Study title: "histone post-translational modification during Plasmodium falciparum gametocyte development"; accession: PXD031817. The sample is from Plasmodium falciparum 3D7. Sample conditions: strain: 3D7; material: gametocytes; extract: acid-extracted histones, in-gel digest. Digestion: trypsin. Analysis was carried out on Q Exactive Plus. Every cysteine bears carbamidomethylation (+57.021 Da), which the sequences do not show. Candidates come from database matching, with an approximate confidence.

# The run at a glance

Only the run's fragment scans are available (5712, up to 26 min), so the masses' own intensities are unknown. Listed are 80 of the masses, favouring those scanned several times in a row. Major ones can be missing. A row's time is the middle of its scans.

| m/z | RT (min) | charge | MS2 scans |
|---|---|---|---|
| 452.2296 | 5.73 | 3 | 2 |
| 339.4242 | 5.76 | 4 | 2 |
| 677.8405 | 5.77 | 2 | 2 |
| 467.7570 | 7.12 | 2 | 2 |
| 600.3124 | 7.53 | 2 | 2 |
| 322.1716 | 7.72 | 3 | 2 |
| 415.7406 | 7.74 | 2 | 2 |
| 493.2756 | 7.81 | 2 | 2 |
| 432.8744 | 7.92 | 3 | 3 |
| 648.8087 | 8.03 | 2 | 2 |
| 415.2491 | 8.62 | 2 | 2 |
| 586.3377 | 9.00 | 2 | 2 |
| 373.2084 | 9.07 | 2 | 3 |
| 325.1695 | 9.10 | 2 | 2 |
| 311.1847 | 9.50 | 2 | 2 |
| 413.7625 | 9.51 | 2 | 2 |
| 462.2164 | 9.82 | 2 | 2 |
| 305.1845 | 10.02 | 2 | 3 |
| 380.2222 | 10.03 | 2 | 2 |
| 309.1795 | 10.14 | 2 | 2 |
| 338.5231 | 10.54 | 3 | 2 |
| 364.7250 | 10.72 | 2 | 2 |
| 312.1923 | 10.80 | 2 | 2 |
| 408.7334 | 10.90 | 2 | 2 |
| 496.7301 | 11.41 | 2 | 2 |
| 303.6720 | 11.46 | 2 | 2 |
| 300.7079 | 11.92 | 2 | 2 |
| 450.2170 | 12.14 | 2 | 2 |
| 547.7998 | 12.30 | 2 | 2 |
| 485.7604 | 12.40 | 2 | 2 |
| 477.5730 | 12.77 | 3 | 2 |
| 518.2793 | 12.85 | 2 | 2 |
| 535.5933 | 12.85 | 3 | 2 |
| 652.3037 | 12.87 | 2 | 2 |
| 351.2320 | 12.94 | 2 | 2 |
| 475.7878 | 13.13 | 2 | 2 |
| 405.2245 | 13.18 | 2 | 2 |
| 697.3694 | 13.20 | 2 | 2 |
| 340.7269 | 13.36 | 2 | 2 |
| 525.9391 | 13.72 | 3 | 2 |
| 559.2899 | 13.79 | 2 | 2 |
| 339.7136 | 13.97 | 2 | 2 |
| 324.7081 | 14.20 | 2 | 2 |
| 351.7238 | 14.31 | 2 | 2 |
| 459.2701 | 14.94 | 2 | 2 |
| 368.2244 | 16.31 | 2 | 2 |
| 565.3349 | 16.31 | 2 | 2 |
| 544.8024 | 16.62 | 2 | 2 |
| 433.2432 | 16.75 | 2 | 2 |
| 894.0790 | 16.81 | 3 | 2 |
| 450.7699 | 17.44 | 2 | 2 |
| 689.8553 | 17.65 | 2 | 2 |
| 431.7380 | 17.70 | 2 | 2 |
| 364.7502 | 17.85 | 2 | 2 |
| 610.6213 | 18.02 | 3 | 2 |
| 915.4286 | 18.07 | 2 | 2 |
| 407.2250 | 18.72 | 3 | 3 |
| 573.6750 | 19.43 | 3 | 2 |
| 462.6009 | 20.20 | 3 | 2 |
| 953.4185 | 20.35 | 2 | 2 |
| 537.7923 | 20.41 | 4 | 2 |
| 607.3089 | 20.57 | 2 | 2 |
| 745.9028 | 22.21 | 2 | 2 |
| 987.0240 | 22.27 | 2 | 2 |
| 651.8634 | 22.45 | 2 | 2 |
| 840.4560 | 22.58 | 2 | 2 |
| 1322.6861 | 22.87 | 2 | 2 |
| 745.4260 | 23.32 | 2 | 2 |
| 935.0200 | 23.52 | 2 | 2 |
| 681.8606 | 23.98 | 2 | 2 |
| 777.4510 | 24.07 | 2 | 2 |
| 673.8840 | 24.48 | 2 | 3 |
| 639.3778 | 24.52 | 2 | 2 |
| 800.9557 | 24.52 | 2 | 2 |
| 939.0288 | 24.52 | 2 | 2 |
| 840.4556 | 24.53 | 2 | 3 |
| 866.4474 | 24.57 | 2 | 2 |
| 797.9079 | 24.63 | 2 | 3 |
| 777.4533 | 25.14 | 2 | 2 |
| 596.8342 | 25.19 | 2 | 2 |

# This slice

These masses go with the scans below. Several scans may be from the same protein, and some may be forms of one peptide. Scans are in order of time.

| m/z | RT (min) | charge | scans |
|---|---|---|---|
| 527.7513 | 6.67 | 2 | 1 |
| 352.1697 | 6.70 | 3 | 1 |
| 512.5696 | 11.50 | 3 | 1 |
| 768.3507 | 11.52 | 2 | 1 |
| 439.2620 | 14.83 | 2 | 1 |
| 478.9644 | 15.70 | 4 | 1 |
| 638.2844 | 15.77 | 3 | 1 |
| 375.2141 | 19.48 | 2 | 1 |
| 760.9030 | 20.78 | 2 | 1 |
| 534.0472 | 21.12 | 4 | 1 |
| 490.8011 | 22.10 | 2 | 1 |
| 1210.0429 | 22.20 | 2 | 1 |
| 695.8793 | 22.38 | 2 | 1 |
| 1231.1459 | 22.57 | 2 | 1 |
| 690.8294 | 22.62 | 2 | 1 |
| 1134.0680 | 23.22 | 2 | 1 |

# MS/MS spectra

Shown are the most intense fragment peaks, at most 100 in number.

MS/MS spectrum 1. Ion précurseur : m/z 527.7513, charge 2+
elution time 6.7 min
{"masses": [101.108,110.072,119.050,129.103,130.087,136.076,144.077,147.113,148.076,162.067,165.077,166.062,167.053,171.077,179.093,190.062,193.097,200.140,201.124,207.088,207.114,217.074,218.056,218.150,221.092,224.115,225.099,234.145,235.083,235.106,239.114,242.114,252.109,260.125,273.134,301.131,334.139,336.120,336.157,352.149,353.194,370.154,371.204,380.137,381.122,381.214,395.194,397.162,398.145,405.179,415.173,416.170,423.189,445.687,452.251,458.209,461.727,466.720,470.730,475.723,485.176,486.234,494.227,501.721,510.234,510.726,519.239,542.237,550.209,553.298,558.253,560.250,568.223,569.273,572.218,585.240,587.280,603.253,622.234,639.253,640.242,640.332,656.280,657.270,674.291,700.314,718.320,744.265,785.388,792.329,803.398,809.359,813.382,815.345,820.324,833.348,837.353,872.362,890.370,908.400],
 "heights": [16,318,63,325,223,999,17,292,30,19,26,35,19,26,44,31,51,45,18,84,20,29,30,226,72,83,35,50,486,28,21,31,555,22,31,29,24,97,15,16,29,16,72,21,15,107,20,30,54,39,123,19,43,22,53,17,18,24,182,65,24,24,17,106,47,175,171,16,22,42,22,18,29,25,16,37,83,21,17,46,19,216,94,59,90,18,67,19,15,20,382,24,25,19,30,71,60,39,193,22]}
Interpreted peaks: 147.113: y1, 218.150: y2, 381.214: y3, 452.251: y4, 553.298: y5, 640.332: y6, 803.398: y7, 470.730: y8²⁺, 252.109: b2, 415.173: b3, 603.253: b5, 674.291: b6, 837.353: b7, 129.103: y1-H2O, 130.087: y1-NH3, 200.140: y2-H2O, 201.124: y2-NH3, 785.388: y7-H2O, 461.727: y8-H2O²⁺, 235.083: b2-NH3, 397.162: b3-H2O, 398.145: b3-NH3, 485.176: b4-NH3, 585.240: b5-H2O, 656.280: b6-H2O, 657.270: b6-NH3, 820.324: b7-NH3, 224.115: a2, 809.359: a7, 519.239: precursor-NH3²⁺, 207.114: int AY-CO, 235.106: int AY, 242.114: int STA-H2O, 260.125: int STA, 273.134: int HY-CO, 301.131: int HY, 334.139: int YST-H2O, 336.157: int TAY, 352.149: int YST, 423.189: int YSTA, 101.108: imm. K, 110.072: imm. H, 136.076: imm. Y
Best candidate: NHYSTAYAK
Conf.: near certain

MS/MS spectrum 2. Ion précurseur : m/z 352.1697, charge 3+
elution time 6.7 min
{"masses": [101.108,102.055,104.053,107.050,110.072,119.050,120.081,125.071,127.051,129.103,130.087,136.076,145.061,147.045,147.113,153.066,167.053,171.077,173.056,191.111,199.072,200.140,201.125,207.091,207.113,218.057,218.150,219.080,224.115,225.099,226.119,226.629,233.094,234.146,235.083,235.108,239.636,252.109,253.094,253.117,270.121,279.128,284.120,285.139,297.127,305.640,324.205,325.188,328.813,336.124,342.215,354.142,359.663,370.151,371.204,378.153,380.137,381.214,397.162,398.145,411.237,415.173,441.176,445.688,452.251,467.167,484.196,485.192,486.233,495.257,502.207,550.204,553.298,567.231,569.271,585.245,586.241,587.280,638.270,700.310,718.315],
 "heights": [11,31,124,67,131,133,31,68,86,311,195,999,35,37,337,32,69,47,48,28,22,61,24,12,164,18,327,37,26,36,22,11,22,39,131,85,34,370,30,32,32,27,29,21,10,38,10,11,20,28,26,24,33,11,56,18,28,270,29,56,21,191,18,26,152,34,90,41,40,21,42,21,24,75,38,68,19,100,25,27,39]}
The same neutral mass as scan 1, at another charge and at about the same time. Shared peaks include that scan's b2, b3, y1, y2, y3, y4 and y5.
Interpreted peaks: 147.113: y1, 218.150: y2, 381.214: y3, 191.111: y3²⁺, 452.251: y4, 226.629: y4²⁺, 553.298: y5, 252.109: b2, 415.173: b3, 502.207: b4, 129.103: y1-H2O, 130.087: y1-NH3, 200.140: y2-H2O, 201.125: y2-NH3, 235.083: b2-NH3, 397.162: b3-H2O, 398.145: b3-NH3, 484.196: b4-H2O, 585.245: b5-H2O, 224.115: a2, 207.113: int AY-CO, 235.108: int AY, 101.108: imm. K, 110.072: imm. H, 136.076: imm. Y
Best candidate: NHYSTAYAK
Conf.: near certain

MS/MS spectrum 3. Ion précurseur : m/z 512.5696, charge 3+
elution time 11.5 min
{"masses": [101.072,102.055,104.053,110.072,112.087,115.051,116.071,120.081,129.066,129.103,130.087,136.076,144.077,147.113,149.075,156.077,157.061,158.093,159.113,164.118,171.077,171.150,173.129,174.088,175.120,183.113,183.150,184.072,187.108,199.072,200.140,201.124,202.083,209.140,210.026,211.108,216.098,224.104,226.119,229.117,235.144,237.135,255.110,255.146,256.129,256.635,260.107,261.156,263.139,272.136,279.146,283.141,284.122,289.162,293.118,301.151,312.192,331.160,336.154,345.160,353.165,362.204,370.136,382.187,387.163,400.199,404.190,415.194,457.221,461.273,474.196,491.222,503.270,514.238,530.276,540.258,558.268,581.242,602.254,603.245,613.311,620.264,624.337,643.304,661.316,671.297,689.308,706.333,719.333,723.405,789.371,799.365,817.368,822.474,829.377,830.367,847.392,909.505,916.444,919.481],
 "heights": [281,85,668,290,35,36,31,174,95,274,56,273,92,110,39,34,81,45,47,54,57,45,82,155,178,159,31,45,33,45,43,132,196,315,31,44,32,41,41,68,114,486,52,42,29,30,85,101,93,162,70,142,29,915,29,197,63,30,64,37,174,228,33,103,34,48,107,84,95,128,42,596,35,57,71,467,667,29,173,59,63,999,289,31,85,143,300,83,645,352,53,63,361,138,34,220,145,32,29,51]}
Interpreted peaks: 175.120: y1, 289.162: y2, 404.190: y3, 491.222: y4, 620.264: y5, 719.333: y6, 847.392: y7, 237.135: b2, 400.199: b3, 457.221: b4, 558.268: b5, 689.308: b6, 345.160: b6²⁺, 817.368: b7, 916.444: b8, 158.093: y1-NH3, 272.136: y2-NH3, 387.163: y3-NH3, 474.196: y4-NH3, 602.254: y5-H2O, 829.377: y7-H2O, 830.367: y7-NH3, 415.194: y7-H2O²⁺, 382.187: b3-H2O, 540.258: b5-H2O, 671.297: b6-H2O, 336.154: b6-H2O²⁺, 799.365: b7-H2O, 514.238: b9-H2O²⁺, 209.140: a2, 530.276: a5, 661.316: a6, 789.371: a7, 201.124: int VE-CO, 211.108: int VE-H2O, 229.117: int VE, 235.144: int VY-CO, 260.107: int MQ, 263.139: int VY, 101.072: imm. Q, 102.055: imm. E, 104.053: imm. M, 110.072: imm. H, 112.087: imm. R-NH3, 136.076: imm. Y
Best candidate: HVYGTMQVESDNR
Conf.: near certain

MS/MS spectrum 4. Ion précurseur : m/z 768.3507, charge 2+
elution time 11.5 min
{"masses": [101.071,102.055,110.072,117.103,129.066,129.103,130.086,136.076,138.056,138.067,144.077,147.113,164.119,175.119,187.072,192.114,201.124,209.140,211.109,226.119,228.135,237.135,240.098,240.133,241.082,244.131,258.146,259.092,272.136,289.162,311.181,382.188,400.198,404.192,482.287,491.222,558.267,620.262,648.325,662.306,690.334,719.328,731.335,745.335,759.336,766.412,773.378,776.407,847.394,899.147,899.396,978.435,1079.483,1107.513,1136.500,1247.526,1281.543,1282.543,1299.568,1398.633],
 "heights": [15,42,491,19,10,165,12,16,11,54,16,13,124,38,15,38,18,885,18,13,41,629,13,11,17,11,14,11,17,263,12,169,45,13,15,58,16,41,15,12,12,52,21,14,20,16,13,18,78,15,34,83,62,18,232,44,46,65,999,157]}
Same neutral mass as scan 3, at another charge and at about the same time. The peaks in common include scan 3's b5, y1, y2, y3, y4, y5, y6 and y7.
Interpreted peaks: 175.119: y1, 289.162: y2, 404.192: y3, 491.222: y4, 620.262: y5, 719.328: y6, 847.394: y7, 978.435: y8, 1079.483: y9, 1136.500: y10, 1299.568: y11, 1398.633: y12, 237.135: b2, 400.198: b3, 558.267: b5, 1247.526: b11, 272.136: y2-NH3, 1281.543: y11-H2O, 1282.543: y11-NH3, 382.188: b3-H2O, 209.140: a2, 228.135: int QV, 101.071: imm. Q, 102.055: imm. E, 110.072: imm. H, 136.076: imm. Y
Best candidate: HVYGTMQVESDNR
Conf.: near certain

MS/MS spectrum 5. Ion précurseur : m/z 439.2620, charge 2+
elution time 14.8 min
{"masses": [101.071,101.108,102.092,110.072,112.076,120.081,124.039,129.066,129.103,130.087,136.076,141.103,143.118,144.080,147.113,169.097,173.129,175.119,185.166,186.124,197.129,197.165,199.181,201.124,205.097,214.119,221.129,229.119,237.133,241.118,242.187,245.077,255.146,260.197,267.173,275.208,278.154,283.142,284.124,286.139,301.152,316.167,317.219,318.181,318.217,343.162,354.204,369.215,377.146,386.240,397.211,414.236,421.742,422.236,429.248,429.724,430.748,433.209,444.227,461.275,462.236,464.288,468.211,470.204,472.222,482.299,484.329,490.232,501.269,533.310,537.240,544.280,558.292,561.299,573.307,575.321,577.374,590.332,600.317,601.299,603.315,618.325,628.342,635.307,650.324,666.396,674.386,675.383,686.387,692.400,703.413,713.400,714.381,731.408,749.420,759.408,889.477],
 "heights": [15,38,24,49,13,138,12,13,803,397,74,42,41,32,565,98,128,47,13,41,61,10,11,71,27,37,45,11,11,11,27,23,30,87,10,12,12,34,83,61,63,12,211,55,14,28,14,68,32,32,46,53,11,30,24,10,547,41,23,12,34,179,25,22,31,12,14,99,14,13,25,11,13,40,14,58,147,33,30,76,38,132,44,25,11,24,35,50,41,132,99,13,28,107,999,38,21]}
Interpreted peaks: 147.113: y1, 260.197: y2, 317.219: y3, 464.288: y4, 577.374: y5, 692.400: y6, 749.420: y7, 186.124: b2, 301.152: b3, 414.236: b4, 561.299: b5, 618.325: b6, 731.408: b7, 129.103: y1-H2O, 130.087: y1-NH3, 242.187: y2-H2O, 674.386: y6-H2O, 169.097: b2-NH3, 283.142: b3-H2O, 284.124: b3-NH3, 397.211: b4-NH3, 544.280: b5-NH3, 600.317: b6-H2O, 601.299: b6-NH3, 713.400: b7-H2O, 714.381: b7-NH3, 101.108: a1, 386.240: a4, 533.310: a5, 590.332: a6, 703.413: a7, 430.748: precursor-NH3²⁺, 201.124: int DI-CO, 205.097: int FG, 229.119: int DI, 286.139: int GDI, 318.181: int IFG, 433.209: int GDIF, 120.081: imm. F
Best candidate: KGDIFGLK
Conf.: near certain

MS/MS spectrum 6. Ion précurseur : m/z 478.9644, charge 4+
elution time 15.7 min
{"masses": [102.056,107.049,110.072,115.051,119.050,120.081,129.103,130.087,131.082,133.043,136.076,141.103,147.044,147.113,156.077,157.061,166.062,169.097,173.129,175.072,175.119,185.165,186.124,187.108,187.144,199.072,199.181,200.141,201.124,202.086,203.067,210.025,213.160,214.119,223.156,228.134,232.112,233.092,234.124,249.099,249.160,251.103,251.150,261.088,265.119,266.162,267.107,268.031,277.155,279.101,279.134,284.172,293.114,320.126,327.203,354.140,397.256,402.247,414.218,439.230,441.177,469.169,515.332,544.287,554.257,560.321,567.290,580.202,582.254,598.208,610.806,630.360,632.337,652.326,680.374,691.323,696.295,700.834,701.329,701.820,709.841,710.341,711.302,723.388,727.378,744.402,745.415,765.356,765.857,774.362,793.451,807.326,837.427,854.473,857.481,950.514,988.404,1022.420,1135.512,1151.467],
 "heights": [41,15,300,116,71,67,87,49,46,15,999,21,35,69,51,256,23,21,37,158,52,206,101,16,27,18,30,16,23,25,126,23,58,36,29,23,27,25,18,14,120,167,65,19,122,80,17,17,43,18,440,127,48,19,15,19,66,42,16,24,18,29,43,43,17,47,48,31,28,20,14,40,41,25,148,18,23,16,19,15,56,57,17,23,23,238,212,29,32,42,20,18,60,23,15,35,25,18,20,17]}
Interpreted peaks: 147.113: y1, 284.172: y2, 397.256: y3, 560.321: y4, 723.388: y5, 837.427: y6, 950.514: y7, 544.287: y8²⁺, 652.326: y10²⁺, 709.841: y11²⁺, 774.362: y12²⁺, 203.067: b2, 129.103: y1-H2O, 130.087: y1-NH3, 266.162: y2-H2O, 700.834: y11-H2O²⁺, 701.329: y11-NH3²⁺, 765.356: y12-H2O²⁺, 175.072: a2, 354.140: int SEH, 414.218: int YIH, 441.177: int NYY, 469.169: int DSEH, 102.056: imm. E, 110.072: imm. H, 136.076: imm. Y, 710.341: y11²⁺ 13C, 765.857: y12-H2O²⁺ 13C
Best candidate: SDYEDSEHINYYIHK
Conf.: near certain

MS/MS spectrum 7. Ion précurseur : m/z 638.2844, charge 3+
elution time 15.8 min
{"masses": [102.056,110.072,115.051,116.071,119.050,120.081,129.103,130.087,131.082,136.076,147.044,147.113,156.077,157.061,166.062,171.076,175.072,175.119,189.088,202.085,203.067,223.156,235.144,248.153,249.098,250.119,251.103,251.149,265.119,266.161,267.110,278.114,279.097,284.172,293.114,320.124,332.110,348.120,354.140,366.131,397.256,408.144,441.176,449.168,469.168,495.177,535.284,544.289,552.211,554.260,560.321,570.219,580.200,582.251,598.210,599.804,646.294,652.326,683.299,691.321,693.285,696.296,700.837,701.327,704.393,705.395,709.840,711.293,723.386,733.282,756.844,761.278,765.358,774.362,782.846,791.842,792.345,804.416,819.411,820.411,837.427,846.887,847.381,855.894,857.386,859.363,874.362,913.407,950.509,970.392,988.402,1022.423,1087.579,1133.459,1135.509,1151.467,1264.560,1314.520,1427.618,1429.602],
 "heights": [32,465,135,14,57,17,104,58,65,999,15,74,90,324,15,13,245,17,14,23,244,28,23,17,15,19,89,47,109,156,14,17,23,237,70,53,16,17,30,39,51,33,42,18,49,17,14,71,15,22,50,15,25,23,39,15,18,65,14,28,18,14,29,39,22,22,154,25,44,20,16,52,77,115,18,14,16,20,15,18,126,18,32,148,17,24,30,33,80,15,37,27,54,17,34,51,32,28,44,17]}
The same neutral mass as scan 6, in a different charge state and at about the same time. Recurring here: scan 6's y4, y5, y6, y7, y8²⁺, y10²⁺, y11²⁺ and y12²⁺.
Interpreted peaks: 147.113: y1, 284.172: y2, 397.256: y3, 560.321: y4, 723.386: y5, 837.427: y6, 950.509: y7, 1087.579: y8, 544.289: y8²⁺, 652.326: y10²⁺, 709.840: y11²⁺, 774.362: y12²⁺, 855.894: y13²⁺, 913.407: y14²⁺, 203.067: b2, 366.131: b3, 495.177: b4, 129.103: y1-H2O, 130.087: y1-NH3, 266.161: y2-H2O, 599.804: y9-H2O²⁺, 700.837: y11-H2O²⁺, 701.327: y11-NH3²⁺, 765.358: y12-H2O²⁺, 846.887: y13-H2O²⁺, 847.381: y13-NH3²⁺, 348.120: b3-H2O, 175.072: a2, 223.156: int HI-CO, 249.098: int EH-H2O, 250.119: int NY-CO, 251.103: int DY-CO, 251.149: int HI, 265.119: int YE-CO, 267.110: int EH, 278.114: int NY, 279.097: int DY, 293.114: int YE, 332.110: int EDS, 354.140: int SEH, 408.144: int DYE, 441.176: int NYY, 469.168: int DSEH, 554.260: int INYY, 102.056: imm. E, 110.072: imm. H, 136.076: imm. Y
Best candidate: SDYEDSEHINYYIHK
Conf.: near certain

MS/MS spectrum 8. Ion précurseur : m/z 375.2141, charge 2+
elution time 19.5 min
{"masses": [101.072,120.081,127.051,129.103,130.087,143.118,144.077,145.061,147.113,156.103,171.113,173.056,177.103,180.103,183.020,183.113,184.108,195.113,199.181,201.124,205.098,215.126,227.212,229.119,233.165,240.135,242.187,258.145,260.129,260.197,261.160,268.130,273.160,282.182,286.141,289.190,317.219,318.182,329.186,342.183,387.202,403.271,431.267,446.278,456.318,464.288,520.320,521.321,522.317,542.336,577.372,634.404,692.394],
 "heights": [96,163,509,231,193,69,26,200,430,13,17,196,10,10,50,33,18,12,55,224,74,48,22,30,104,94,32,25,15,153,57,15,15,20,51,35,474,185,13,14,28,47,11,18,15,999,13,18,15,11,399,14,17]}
Against scan 5, this peptide measures about 128.10 Da lighter. Shared peaks include scan 5's y1, y2, y3, y4, y5 and y6. Shifted by that mass: scan 5's b3 to 173.056 (b2 here), b4 to 286.141 (b3 here).
Interpreted peaks: 147.113: y1, 260.197: y2, 317.219: y3, 464.288: y4, 577.372: y5, 289.190: y5²⁺, 692.394: y6, 173.056: b2, 286.141: b3, 129.103: y1-H2O, 130.087: y1-NH3, 242.187: y2-H2O, 446.278: y4-H2O, 268.130: b3-H2O, 145.061: a2, 258.145: a3, 143.118: int GL-CO, 171.113: int GL, 177.103: int FG-CO, 201.124: int DI-CO, 205.098: int FG, 229.119: int DI, 233.165: int IF-CO, 261.160: int IF, 318.182: int IFG, 431.267: int IFGL, 120.081: imm. F
Best candidate: GDIFGLK
Conf.: near certain

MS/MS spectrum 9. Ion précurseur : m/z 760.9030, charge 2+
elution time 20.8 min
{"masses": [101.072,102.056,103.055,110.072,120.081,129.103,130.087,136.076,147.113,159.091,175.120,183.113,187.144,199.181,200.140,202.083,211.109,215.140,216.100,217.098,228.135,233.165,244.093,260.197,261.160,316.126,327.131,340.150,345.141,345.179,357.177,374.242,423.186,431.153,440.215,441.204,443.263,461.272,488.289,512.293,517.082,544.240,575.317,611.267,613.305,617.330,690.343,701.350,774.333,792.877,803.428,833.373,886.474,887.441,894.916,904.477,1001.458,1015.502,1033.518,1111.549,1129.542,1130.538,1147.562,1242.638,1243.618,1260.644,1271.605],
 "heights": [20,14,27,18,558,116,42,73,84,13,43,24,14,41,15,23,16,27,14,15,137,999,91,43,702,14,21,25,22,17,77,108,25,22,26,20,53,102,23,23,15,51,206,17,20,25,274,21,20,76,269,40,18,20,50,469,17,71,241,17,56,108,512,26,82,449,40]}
Interpreted peaks: 147.113: y1, 260.197: y2, 461.272: y4, 575.317: y5, 690.343: y6, 803.428: y7, 904.477: y8, 1033.518: y9, 1260.644: y11, 261.160: b2, 374.242: b3, 488.289: b4, 617.330: b5, 1147.562: b10, 129.103: y1-H2O, 130.087: y1-NH3, 443.263: y4-H2O, 886.474: y8-H2O, 887.441: y8-NH3, 1015.502: y9-H2O, 1242.638: y11-H2O, 701.350: b6-NH3, 1129.542: b10-H2O, 1130.538: b10-NH3, 233.165: a2, 187.144: int TI-CO, 200.140: int IN-CO, 202.083: int NS, 215.140: int TI, 216.100: int NE-CO, 228.135: int IN, 244.093: int NE, 316.126: int NSN, 327.131: int NET-H2O, 345.141: int NET, 357.177: int INE, 431.153: int DNSN, 102.056: imm. E, 120.081: imm. F
Best candidate: FIINETIDNSNIK
Conf.: near certain

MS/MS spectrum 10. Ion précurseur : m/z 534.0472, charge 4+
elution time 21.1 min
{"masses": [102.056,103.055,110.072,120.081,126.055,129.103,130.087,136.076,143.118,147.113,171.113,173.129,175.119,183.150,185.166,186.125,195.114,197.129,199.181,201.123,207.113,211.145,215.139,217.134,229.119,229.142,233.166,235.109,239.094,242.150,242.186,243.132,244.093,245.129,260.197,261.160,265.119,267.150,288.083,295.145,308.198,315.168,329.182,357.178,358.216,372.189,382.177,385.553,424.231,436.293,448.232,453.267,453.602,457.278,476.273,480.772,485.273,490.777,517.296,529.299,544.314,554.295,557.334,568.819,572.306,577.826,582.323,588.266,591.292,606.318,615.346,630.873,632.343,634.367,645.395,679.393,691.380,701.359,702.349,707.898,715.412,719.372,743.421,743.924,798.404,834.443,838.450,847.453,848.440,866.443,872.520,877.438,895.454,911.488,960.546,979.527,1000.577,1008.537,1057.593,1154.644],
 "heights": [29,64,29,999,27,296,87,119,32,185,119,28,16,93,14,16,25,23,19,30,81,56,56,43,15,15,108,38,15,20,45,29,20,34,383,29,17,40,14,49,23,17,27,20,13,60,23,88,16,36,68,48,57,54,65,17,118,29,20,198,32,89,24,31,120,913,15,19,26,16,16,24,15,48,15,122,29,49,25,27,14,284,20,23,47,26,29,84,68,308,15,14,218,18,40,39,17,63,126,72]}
Interpreted peaks: 147.113: y1, 260.197: y2, 476.273: y4, 847.453: y7, 424.231: y7²⁺, 960.546: y8, 480.772: y8²⁺, 1057.593: y9, 529.299: y9²⁺, 1154.644: y10, 577.826: y10²⁺, 385.553: y10³⁺, 634.367: y11²⁺, 186.125: b2, 315.168: b3, 372.189: b4, 485.273: b5, 572.306: b6, 719.372: b7, 866.443: b8, 979.527: b9, 129.103: y1-H2O, 130.087: y1-NH3, 242.186: y2-H2O, 568.819: y10-H2O²⁺, 554.295: b6-H2O, 701.359: b7-H2O, 702.349: b7-NH3, 848.440: b8-H2O, 457.278: a5, 544.314: a6, 691.380: a7, 838.450: a8, 143.118: int GI-CO, 171.113: int GI, 173.129: int IS-CO, 183.150: int IP-CO, 195.114: int PP, 201.123: int IS, 207.113: int SF-CO, 211.145: int IP, 229.119: int DL, 233.166: int FI-CO, 235.109: int SF, 244.093: int QD, 261.160: int FI, 267.150: int FF-CO, 295.145: int FF, 308.198: int IPP, 357.178: int GEGI, 358.216: int FIP, 382.177: int SFF, 436.293: int PPIK, 582.323: int PIKQD, 102.056: imm. E, 120.081: imm. F
Best candidate: KGEGISFFIPPIKQDTDLK
Conf.: near certain

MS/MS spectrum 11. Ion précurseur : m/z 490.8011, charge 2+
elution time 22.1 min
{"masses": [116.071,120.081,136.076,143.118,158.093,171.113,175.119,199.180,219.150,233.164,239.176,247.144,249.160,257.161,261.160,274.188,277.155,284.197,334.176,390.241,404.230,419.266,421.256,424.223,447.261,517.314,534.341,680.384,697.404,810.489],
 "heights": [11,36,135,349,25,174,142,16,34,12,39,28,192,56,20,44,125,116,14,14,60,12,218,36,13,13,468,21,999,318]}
Interpreted peaks: 175.119: y1, 274.188: y2, 421.256: y3, 534.341: y4, 697.404: y5, 810.489: y6, 171.113: b2, 284.197: b3, 447.261: b4, 158.093: y1-NH3, 257.161: y2-NH3, 404.230: y3-NH3, 517.314: y4-NH3, 680.384: y5-NH3, 143.118: a2, 419.266: a4, 219.150: int FV-CO, 233.164: int IF-CO, 247.144: int FV, 249.160: int IY-CO, 261.160: int IF, 277.155: int IY, 390.241: int LIY, 424.223: int YIF, 120.081: imm. F, 136.076: imm. Y
Best candidate: GLIYIFVR
Conf.: near certain

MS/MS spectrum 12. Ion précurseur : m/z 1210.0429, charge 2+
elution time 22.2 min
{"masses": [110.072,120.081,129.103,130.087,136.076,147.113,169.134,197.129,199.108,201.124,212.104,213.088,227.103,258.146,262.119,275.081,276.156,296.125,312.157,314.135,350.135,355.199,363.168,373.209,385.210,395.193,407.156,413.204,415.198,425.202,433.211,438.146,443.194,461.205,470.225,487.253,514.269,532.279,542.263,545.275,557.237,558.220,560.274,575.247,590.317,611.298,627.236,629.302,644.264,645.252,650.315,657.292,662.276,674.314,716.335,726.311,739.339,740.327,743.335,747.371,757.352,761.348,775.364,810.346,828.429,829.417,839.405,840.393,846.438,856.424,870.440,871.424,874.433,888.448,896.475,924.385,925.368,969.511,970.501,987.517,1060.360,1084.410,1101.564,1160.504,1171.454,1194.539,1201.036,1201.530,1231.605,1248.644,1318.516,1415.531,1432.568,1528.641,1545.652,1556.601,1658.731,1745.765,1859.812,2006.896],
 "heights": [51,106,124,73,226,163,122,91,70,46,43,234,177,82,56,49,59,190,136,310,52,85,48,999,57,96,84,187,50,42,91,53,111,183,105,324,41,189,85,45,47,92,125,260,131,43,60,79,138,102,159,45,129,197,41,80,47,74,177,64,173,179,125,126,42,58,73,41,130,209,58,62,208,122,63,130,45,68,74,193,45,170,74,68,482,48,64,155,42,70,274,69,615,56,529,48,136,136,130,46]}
Interpreted peaks: 147.113: y1, 276.156: y2, 373.209: y3, 487.253: y4, 650.315: y5, 810.346: y6, 924.385: y7, 1171.454: y9, 1318.516: y10, 1432.568: y11, 1545.652: y12, 1658.731: y13, 1745.765: y14, 1859.812: y15, 2006.896: y16, 1160.504: y19²⁺, 197.129: b2, 312.157: b3, 413.204: b4, 560.274: b5, 674.314: b6, 761.348: b7, 874.433: b8, 987.517: b9, 1101.564: b10, 129.103: y1-H2O, 130.087: y1-NH3, 258.146: y2-H2O, 355.199: y3-H2O, 470.225: y4-NH3, 1415.531: y11-NH3, 395.193: b4-H2O, 542.263: b5-H2O, 657.292: b6-NH3, 743.335: b7-H2O, 856.424: b8-H2O, 969.511: b9-H2O, 1231.605: b11-NH3, 169.134: a2, 385.210: a4, 532.279: a5, 846.438: a8, 1201.036: precursor-H2O²⁺, 1201.530: precursor-NH3²⁺, 199.108: int PE-CO, 201.124: int SI, 212.104: int NP, 213.088: int PD, 227.103: int PE, 262.119: int FN, 275.081: int CN, 296.125: int PDT-H2O, 314.135: int PDT, 363.168: int TFN, 438.146: int NCY, 461.205: int PDTF, 575.247: int PDTFN, 662.276: int PDTFNS, 120.081: imm. F, 136.076: imm. Y
Best candidate: VPDTFNSIINFSCNCYNPEK
Conf.: near certain

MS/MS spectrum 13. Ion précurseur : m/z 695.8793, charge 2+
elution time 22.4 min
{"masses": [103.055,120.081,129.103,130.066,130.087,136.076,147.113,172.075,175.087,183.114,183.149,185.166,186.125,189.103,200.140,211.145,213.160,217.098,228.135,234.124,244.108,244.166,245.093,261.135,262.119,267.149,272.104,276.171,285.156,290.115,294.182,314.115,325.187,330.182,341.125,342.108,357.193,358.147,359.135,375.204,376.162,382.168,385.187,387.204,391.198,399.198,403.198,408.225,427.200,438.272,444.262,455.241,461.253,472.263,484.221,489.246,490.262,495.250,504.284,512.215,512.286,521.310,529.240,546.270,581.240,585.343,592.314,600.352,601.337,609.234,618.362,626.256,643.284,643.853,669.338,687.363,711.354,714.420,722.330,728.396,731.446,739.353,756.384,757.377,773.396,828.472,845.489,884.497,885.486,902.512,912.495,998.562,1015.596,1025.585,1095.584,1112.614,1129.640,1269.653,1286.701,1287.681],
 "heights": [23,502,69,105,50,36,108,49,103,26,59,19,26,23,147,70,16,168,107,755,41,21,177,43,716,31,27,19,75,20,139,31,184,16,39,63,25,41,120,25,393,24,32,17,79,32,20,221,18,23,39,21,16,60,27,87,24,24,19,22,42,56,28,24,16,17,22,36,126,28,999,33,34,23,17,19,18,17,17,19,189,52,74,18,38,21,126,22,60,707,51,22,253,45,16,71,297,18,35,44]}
Interpreted peaks: 147.113: y1, 294.182: y2, 408.225: y3, 521.310: y4, 618.362: y5, 731.446: y6, 845.489: y7, 902.512: y8, 1015.596: y9, 1129.640: y10, 262.119: b2, 376.162: b3, 489.246: b4, 546.270: b5, 773.396: b7, 129.103: y1-H2O, 130.087: y1-NH3, 276.171: y2-H2O, 391.198: y3-NH3, 504.284: y4-NH3, 601.337: y5-NH3, 714.420: y6-NH3, 885.486: y8-NH3, 998.562: y9-NH3, 1112.614: y10-NH3, 244.108: b2-H2O, 245.093: b2-NH3, 358.147: b3-H2O, 359.135: b3-NH3, 529.240: b5-NH3, 643.284: b6-NH3, 234.124: a2, 461.253: a4, 687.363: precursor-NH3²⁺, 183.149: int LP-CO, 200.140: int NL-CO, 211.145: int LP, 228.135: int NL, 285.156: int NLG, 325.187: int NLP, 375.204: int FNL, 399.198: int NLGN, 438.272: int NLPL, 120.081: imm. F
Best candidate: NFNLGNLPLNFK
Conf.: near certain

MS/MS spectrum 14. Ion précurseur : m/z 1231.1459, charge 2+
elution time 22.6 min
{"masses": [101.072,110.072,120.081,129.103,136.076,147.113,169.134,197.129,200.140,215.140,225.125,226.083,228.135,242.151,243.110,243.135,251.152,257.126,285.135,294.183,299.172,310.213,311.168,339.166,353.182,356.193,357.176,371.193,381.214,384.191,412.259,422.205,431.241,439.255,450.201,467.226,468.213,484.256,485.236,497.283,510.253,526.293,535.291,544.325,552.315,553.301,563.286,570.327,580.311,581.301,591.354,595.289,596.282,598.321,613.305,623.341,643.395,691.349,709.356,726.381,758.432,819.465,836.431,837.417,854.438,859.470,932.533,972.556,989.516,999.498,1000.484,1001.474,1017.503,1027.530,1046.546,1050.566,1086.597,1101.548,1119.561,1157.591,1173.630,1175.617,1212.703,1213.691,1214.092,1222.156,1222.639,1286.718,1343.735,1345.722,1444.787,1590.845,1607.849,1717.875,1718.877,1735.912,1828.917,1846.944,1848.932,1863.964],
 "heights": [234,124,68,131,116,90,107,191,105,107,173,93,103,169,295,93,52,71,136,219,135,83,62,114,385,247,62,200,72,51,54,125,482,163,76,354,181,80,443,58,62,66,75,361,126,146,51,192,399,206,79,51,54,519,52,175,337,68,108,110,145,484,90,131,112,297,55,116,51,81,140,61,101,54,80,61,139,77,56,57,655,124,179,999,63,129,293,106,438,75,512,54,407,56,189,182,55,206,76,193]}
Interpreted peaks: 147.113: y1, 294.183: y2, 431.241: y3, 544.325: y4, 643.395: y5, 859.470: y7, 972.556: y8, 1086.597: y9, 1173.630: y10, 1286.718: y11, 1343.735: y12, 1444.787: y13, 1607.849: y14, 1735.912: y15, 1863.964: y16, 243.135: b2, 371.193: b3, 485.236: b4, 598.321: b5, 726.381: b6, 854.438: b7, 1017.503: b8, 129.103: y1-H2O, 1718.877: y15-NH3, 1846.944: y16-NH3, 225.125: b2-H2O, 353.182: b3-H2O, 467.226: b4-H2O, 468.213: b4-NH3, 580.311: b5-H2O, 709.356: b6-NH3, 836.431: b7-H2O, 837.417: b7-NH3, 999.498: b8-H2O, 1000.484: b8-NH3, 215.140: a2, 570.327: a5, 1222.639: precursor-NH3²⁺, 200.140: int NI-CO, 228.135: int NI, 242.151: int LQ, 243.110: int QN, 251.152: int LH, 257.126: int QQ, 285.135: int HF, 356.193: int LQN, 450.201: int QYTG, 484.256: int QNIQ, 101.072: imm. Q, 110.072: imm. H, 120.081: imm. F, 136.076: imm. Y
Best candidate: ELQNIQQYTGISNITDVLHFK
Conf.: near certain

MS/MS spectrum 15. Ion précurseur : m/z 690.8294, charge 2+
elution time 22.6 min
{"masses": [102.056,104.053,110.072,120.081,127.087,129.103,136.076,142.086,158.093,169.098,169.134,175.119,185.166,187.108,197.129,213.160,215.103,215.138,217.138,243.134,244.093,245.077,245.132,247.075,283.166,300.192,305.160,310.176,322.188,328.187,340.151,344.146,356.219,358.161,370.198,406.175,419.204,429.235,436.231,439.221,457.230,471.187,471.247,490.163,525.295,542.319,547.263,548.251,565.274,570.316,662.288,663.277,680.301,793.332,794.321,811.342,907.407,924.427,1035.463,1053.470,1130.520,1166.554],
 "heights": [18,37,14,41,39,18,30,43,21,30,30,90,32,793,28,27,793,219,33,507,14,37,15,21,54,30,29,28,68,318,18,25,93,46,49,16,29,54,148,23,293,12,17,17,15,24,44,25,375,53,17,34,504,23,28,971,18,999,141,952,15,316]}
Interpreted peaks: 175.119: y1, 322.188: y2, 436.231: y3, 565.274: y4, 680.301: y5, 811.342: y6, 406.175: y6²⁺, 924.427: y7, 1053.470: y8, 1166.554: y9, 215.103: b2, 328.187: b3, 457.230: b4, 570.316: b5, 158.093: y1-NH3, 305.160: y2-NH3, 419.204: y3-NH3, 547.263: y4-H2O, 548.251: y4-NH3, 662.288: y5-H2O, 663.277: y5-NH3, 793.332: y6-H2O, 794.321: y6-NH3, 907.407: y7-NH3, 1035.463: y8-H2O, 310.176: b3-H2O, 439.221: b4-H2O, 187.108: a2, 300.192: a3, 429.235: a4, 542.319: a5, 185.166: int VI-CO, 213.160: int VI, 215.138: int IE-CO, 217.138: int LM-CO, 243.134: int IE, 244.093: int EN, 245.077: int DE, 245.132: int LM, 247.075: int MD, 356.219: int IEL, 490.163: int MDEN, 102.056: imm. E, 104.053: imm. M, 120.081: imm. F
Best candidate: DVIELMDENFR
Conf.: near certain

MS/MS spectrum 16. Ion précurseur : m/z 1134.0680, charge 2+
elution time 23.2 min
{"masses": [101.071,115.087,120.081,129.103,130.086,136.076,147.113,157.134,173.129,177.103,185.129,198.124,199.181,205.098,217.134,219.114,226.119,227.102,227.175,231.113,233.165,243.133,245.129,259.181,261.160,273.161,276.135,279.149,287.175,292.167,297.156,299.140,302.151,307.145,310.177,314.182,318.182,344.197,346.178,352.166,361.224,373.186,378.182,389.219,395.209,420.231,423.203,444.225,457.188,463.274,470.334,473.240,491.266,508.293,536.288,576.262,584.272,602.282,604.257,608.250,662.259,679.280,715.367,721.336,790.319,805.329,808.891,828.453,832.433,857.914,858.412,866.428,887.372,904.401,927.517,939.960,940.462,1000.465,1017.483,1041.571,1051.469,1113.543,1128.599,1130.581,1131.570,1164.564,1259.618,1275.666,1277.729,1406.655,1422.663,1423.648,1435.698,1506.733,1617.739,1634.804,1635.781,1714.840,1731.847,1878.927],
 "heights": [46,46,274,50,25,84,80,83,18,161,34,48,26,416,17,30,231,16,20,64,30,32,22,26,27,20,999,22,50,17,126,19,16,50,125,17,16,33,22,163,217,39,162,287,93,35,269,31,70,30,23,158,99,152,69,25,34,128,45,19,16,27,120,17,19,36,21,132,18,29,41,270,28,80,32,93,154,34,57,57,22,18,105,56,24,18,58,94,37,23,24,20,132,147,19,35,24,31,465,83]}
Interpreted peaks: 147.113: y1, 310.177: y2, 473.240: y3, 602.282: y4, 715.367: y5, 828.453: y6, 927.517: y7, 1041.571: y8, 1128.599: y9, 1275.666: y10, 1435.698: y11, 1506.733: y12, 1634.804: y13, 1731.847: y14, 866.428: y14²⁺, 1878.927: y15, 939.960: y15²⁺, 205.098: b2, 276.135: b3, 389.219: b4, 536.288: b5, 832.433: b8, 129.103: y1-H2O, 130.086: y1-NH3, 292.167: y2-H2O, 584.272: y4-H2O, 808.891: y13-H2O²⁺, 857.914: y14-NH3²⁺, 1422.663: b13-NH3, 177.103: a2, 361.224: a4, 508.293: a5, 157.134: int AI-CO, 185.129: int AI, 198.124: int PQ-CO, 199.181: int LL-CO, 217.134: int FP-CO, 219.114: int FA, 226.119: int PQ, 227.175: int LL, 233.165: int IF-CO, 243.133: int LE, 245.129: int FP, 261.160: int IF, 297.156: int PQA, 373.186: int FPQ, 444.225: int FPQA, 457.188: int PQAC, 604.257: int PQACF, 101.071: imm. Q, 120.081: imm. F, 136.076: imm. Y, 858.412: y14-NH3²⁺ 13C, 940.462: y15²⁺ 13C
Best candidate: GFAIFPQACFSNVLLEYYK
Conf.: near certain

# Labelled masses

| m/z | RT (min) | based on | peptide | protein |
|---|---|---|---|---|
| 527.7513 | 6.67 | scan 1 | NHYSTAYAK | PFS230 |
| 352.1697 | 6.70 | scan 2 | NHYSTAYAK | PFS230 |
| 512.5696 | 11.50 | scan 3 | HVYGTMQVESDNR | PFS230 |
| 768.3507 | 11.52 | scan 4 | HVYGTMQVESDNR | PFS230 |
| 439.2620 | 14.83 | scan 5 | KGDIFGLK | PFS230 |
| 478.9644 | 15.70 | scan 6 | SDYEDSEHINYYIHK | PFS230 |
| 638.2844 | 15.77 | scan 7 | SDYEDSEHINYYIHK | PFS230 |
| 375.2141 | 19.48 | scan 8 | GDIFGLK | PFS230 |
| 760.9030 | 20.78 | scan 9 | FIINETIDNSNIK | PFS230 |
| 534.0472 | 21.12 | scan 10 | KGEGISFFIPPIKQDTDLK | PFS230 |
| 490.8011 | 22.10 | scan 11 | GLIYIFVR | PFS230 |
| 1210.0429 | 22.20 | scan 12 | VPDTFNSIINFSCNCYNPEK | PFS230 |
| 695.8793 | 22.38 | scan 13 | NFNLGNLPLNFK | PFS230 |
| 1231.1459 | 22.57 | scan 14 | ELQNIQQYTGISNITDVLHFK | PFS230 |
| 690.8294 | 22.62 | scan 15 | DVIELMDENFR | PFS230 |
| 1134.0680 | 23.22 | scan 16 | GFAIFPQACFSNVLLEYYK | PFS230 |

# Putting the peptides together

- Scans 1, 2, 3, 4, 5, 6, 7, 8, 9, 10, 11, 12, 13, 14, 15 and 16: 13 peptides of Gametocyte surface protein P230 (PFS230, P68874). These scans cover residues 2156-2187, 2190-2197, 2235-2242, 2246-2279 and 2289-2374 of its 3135 residues.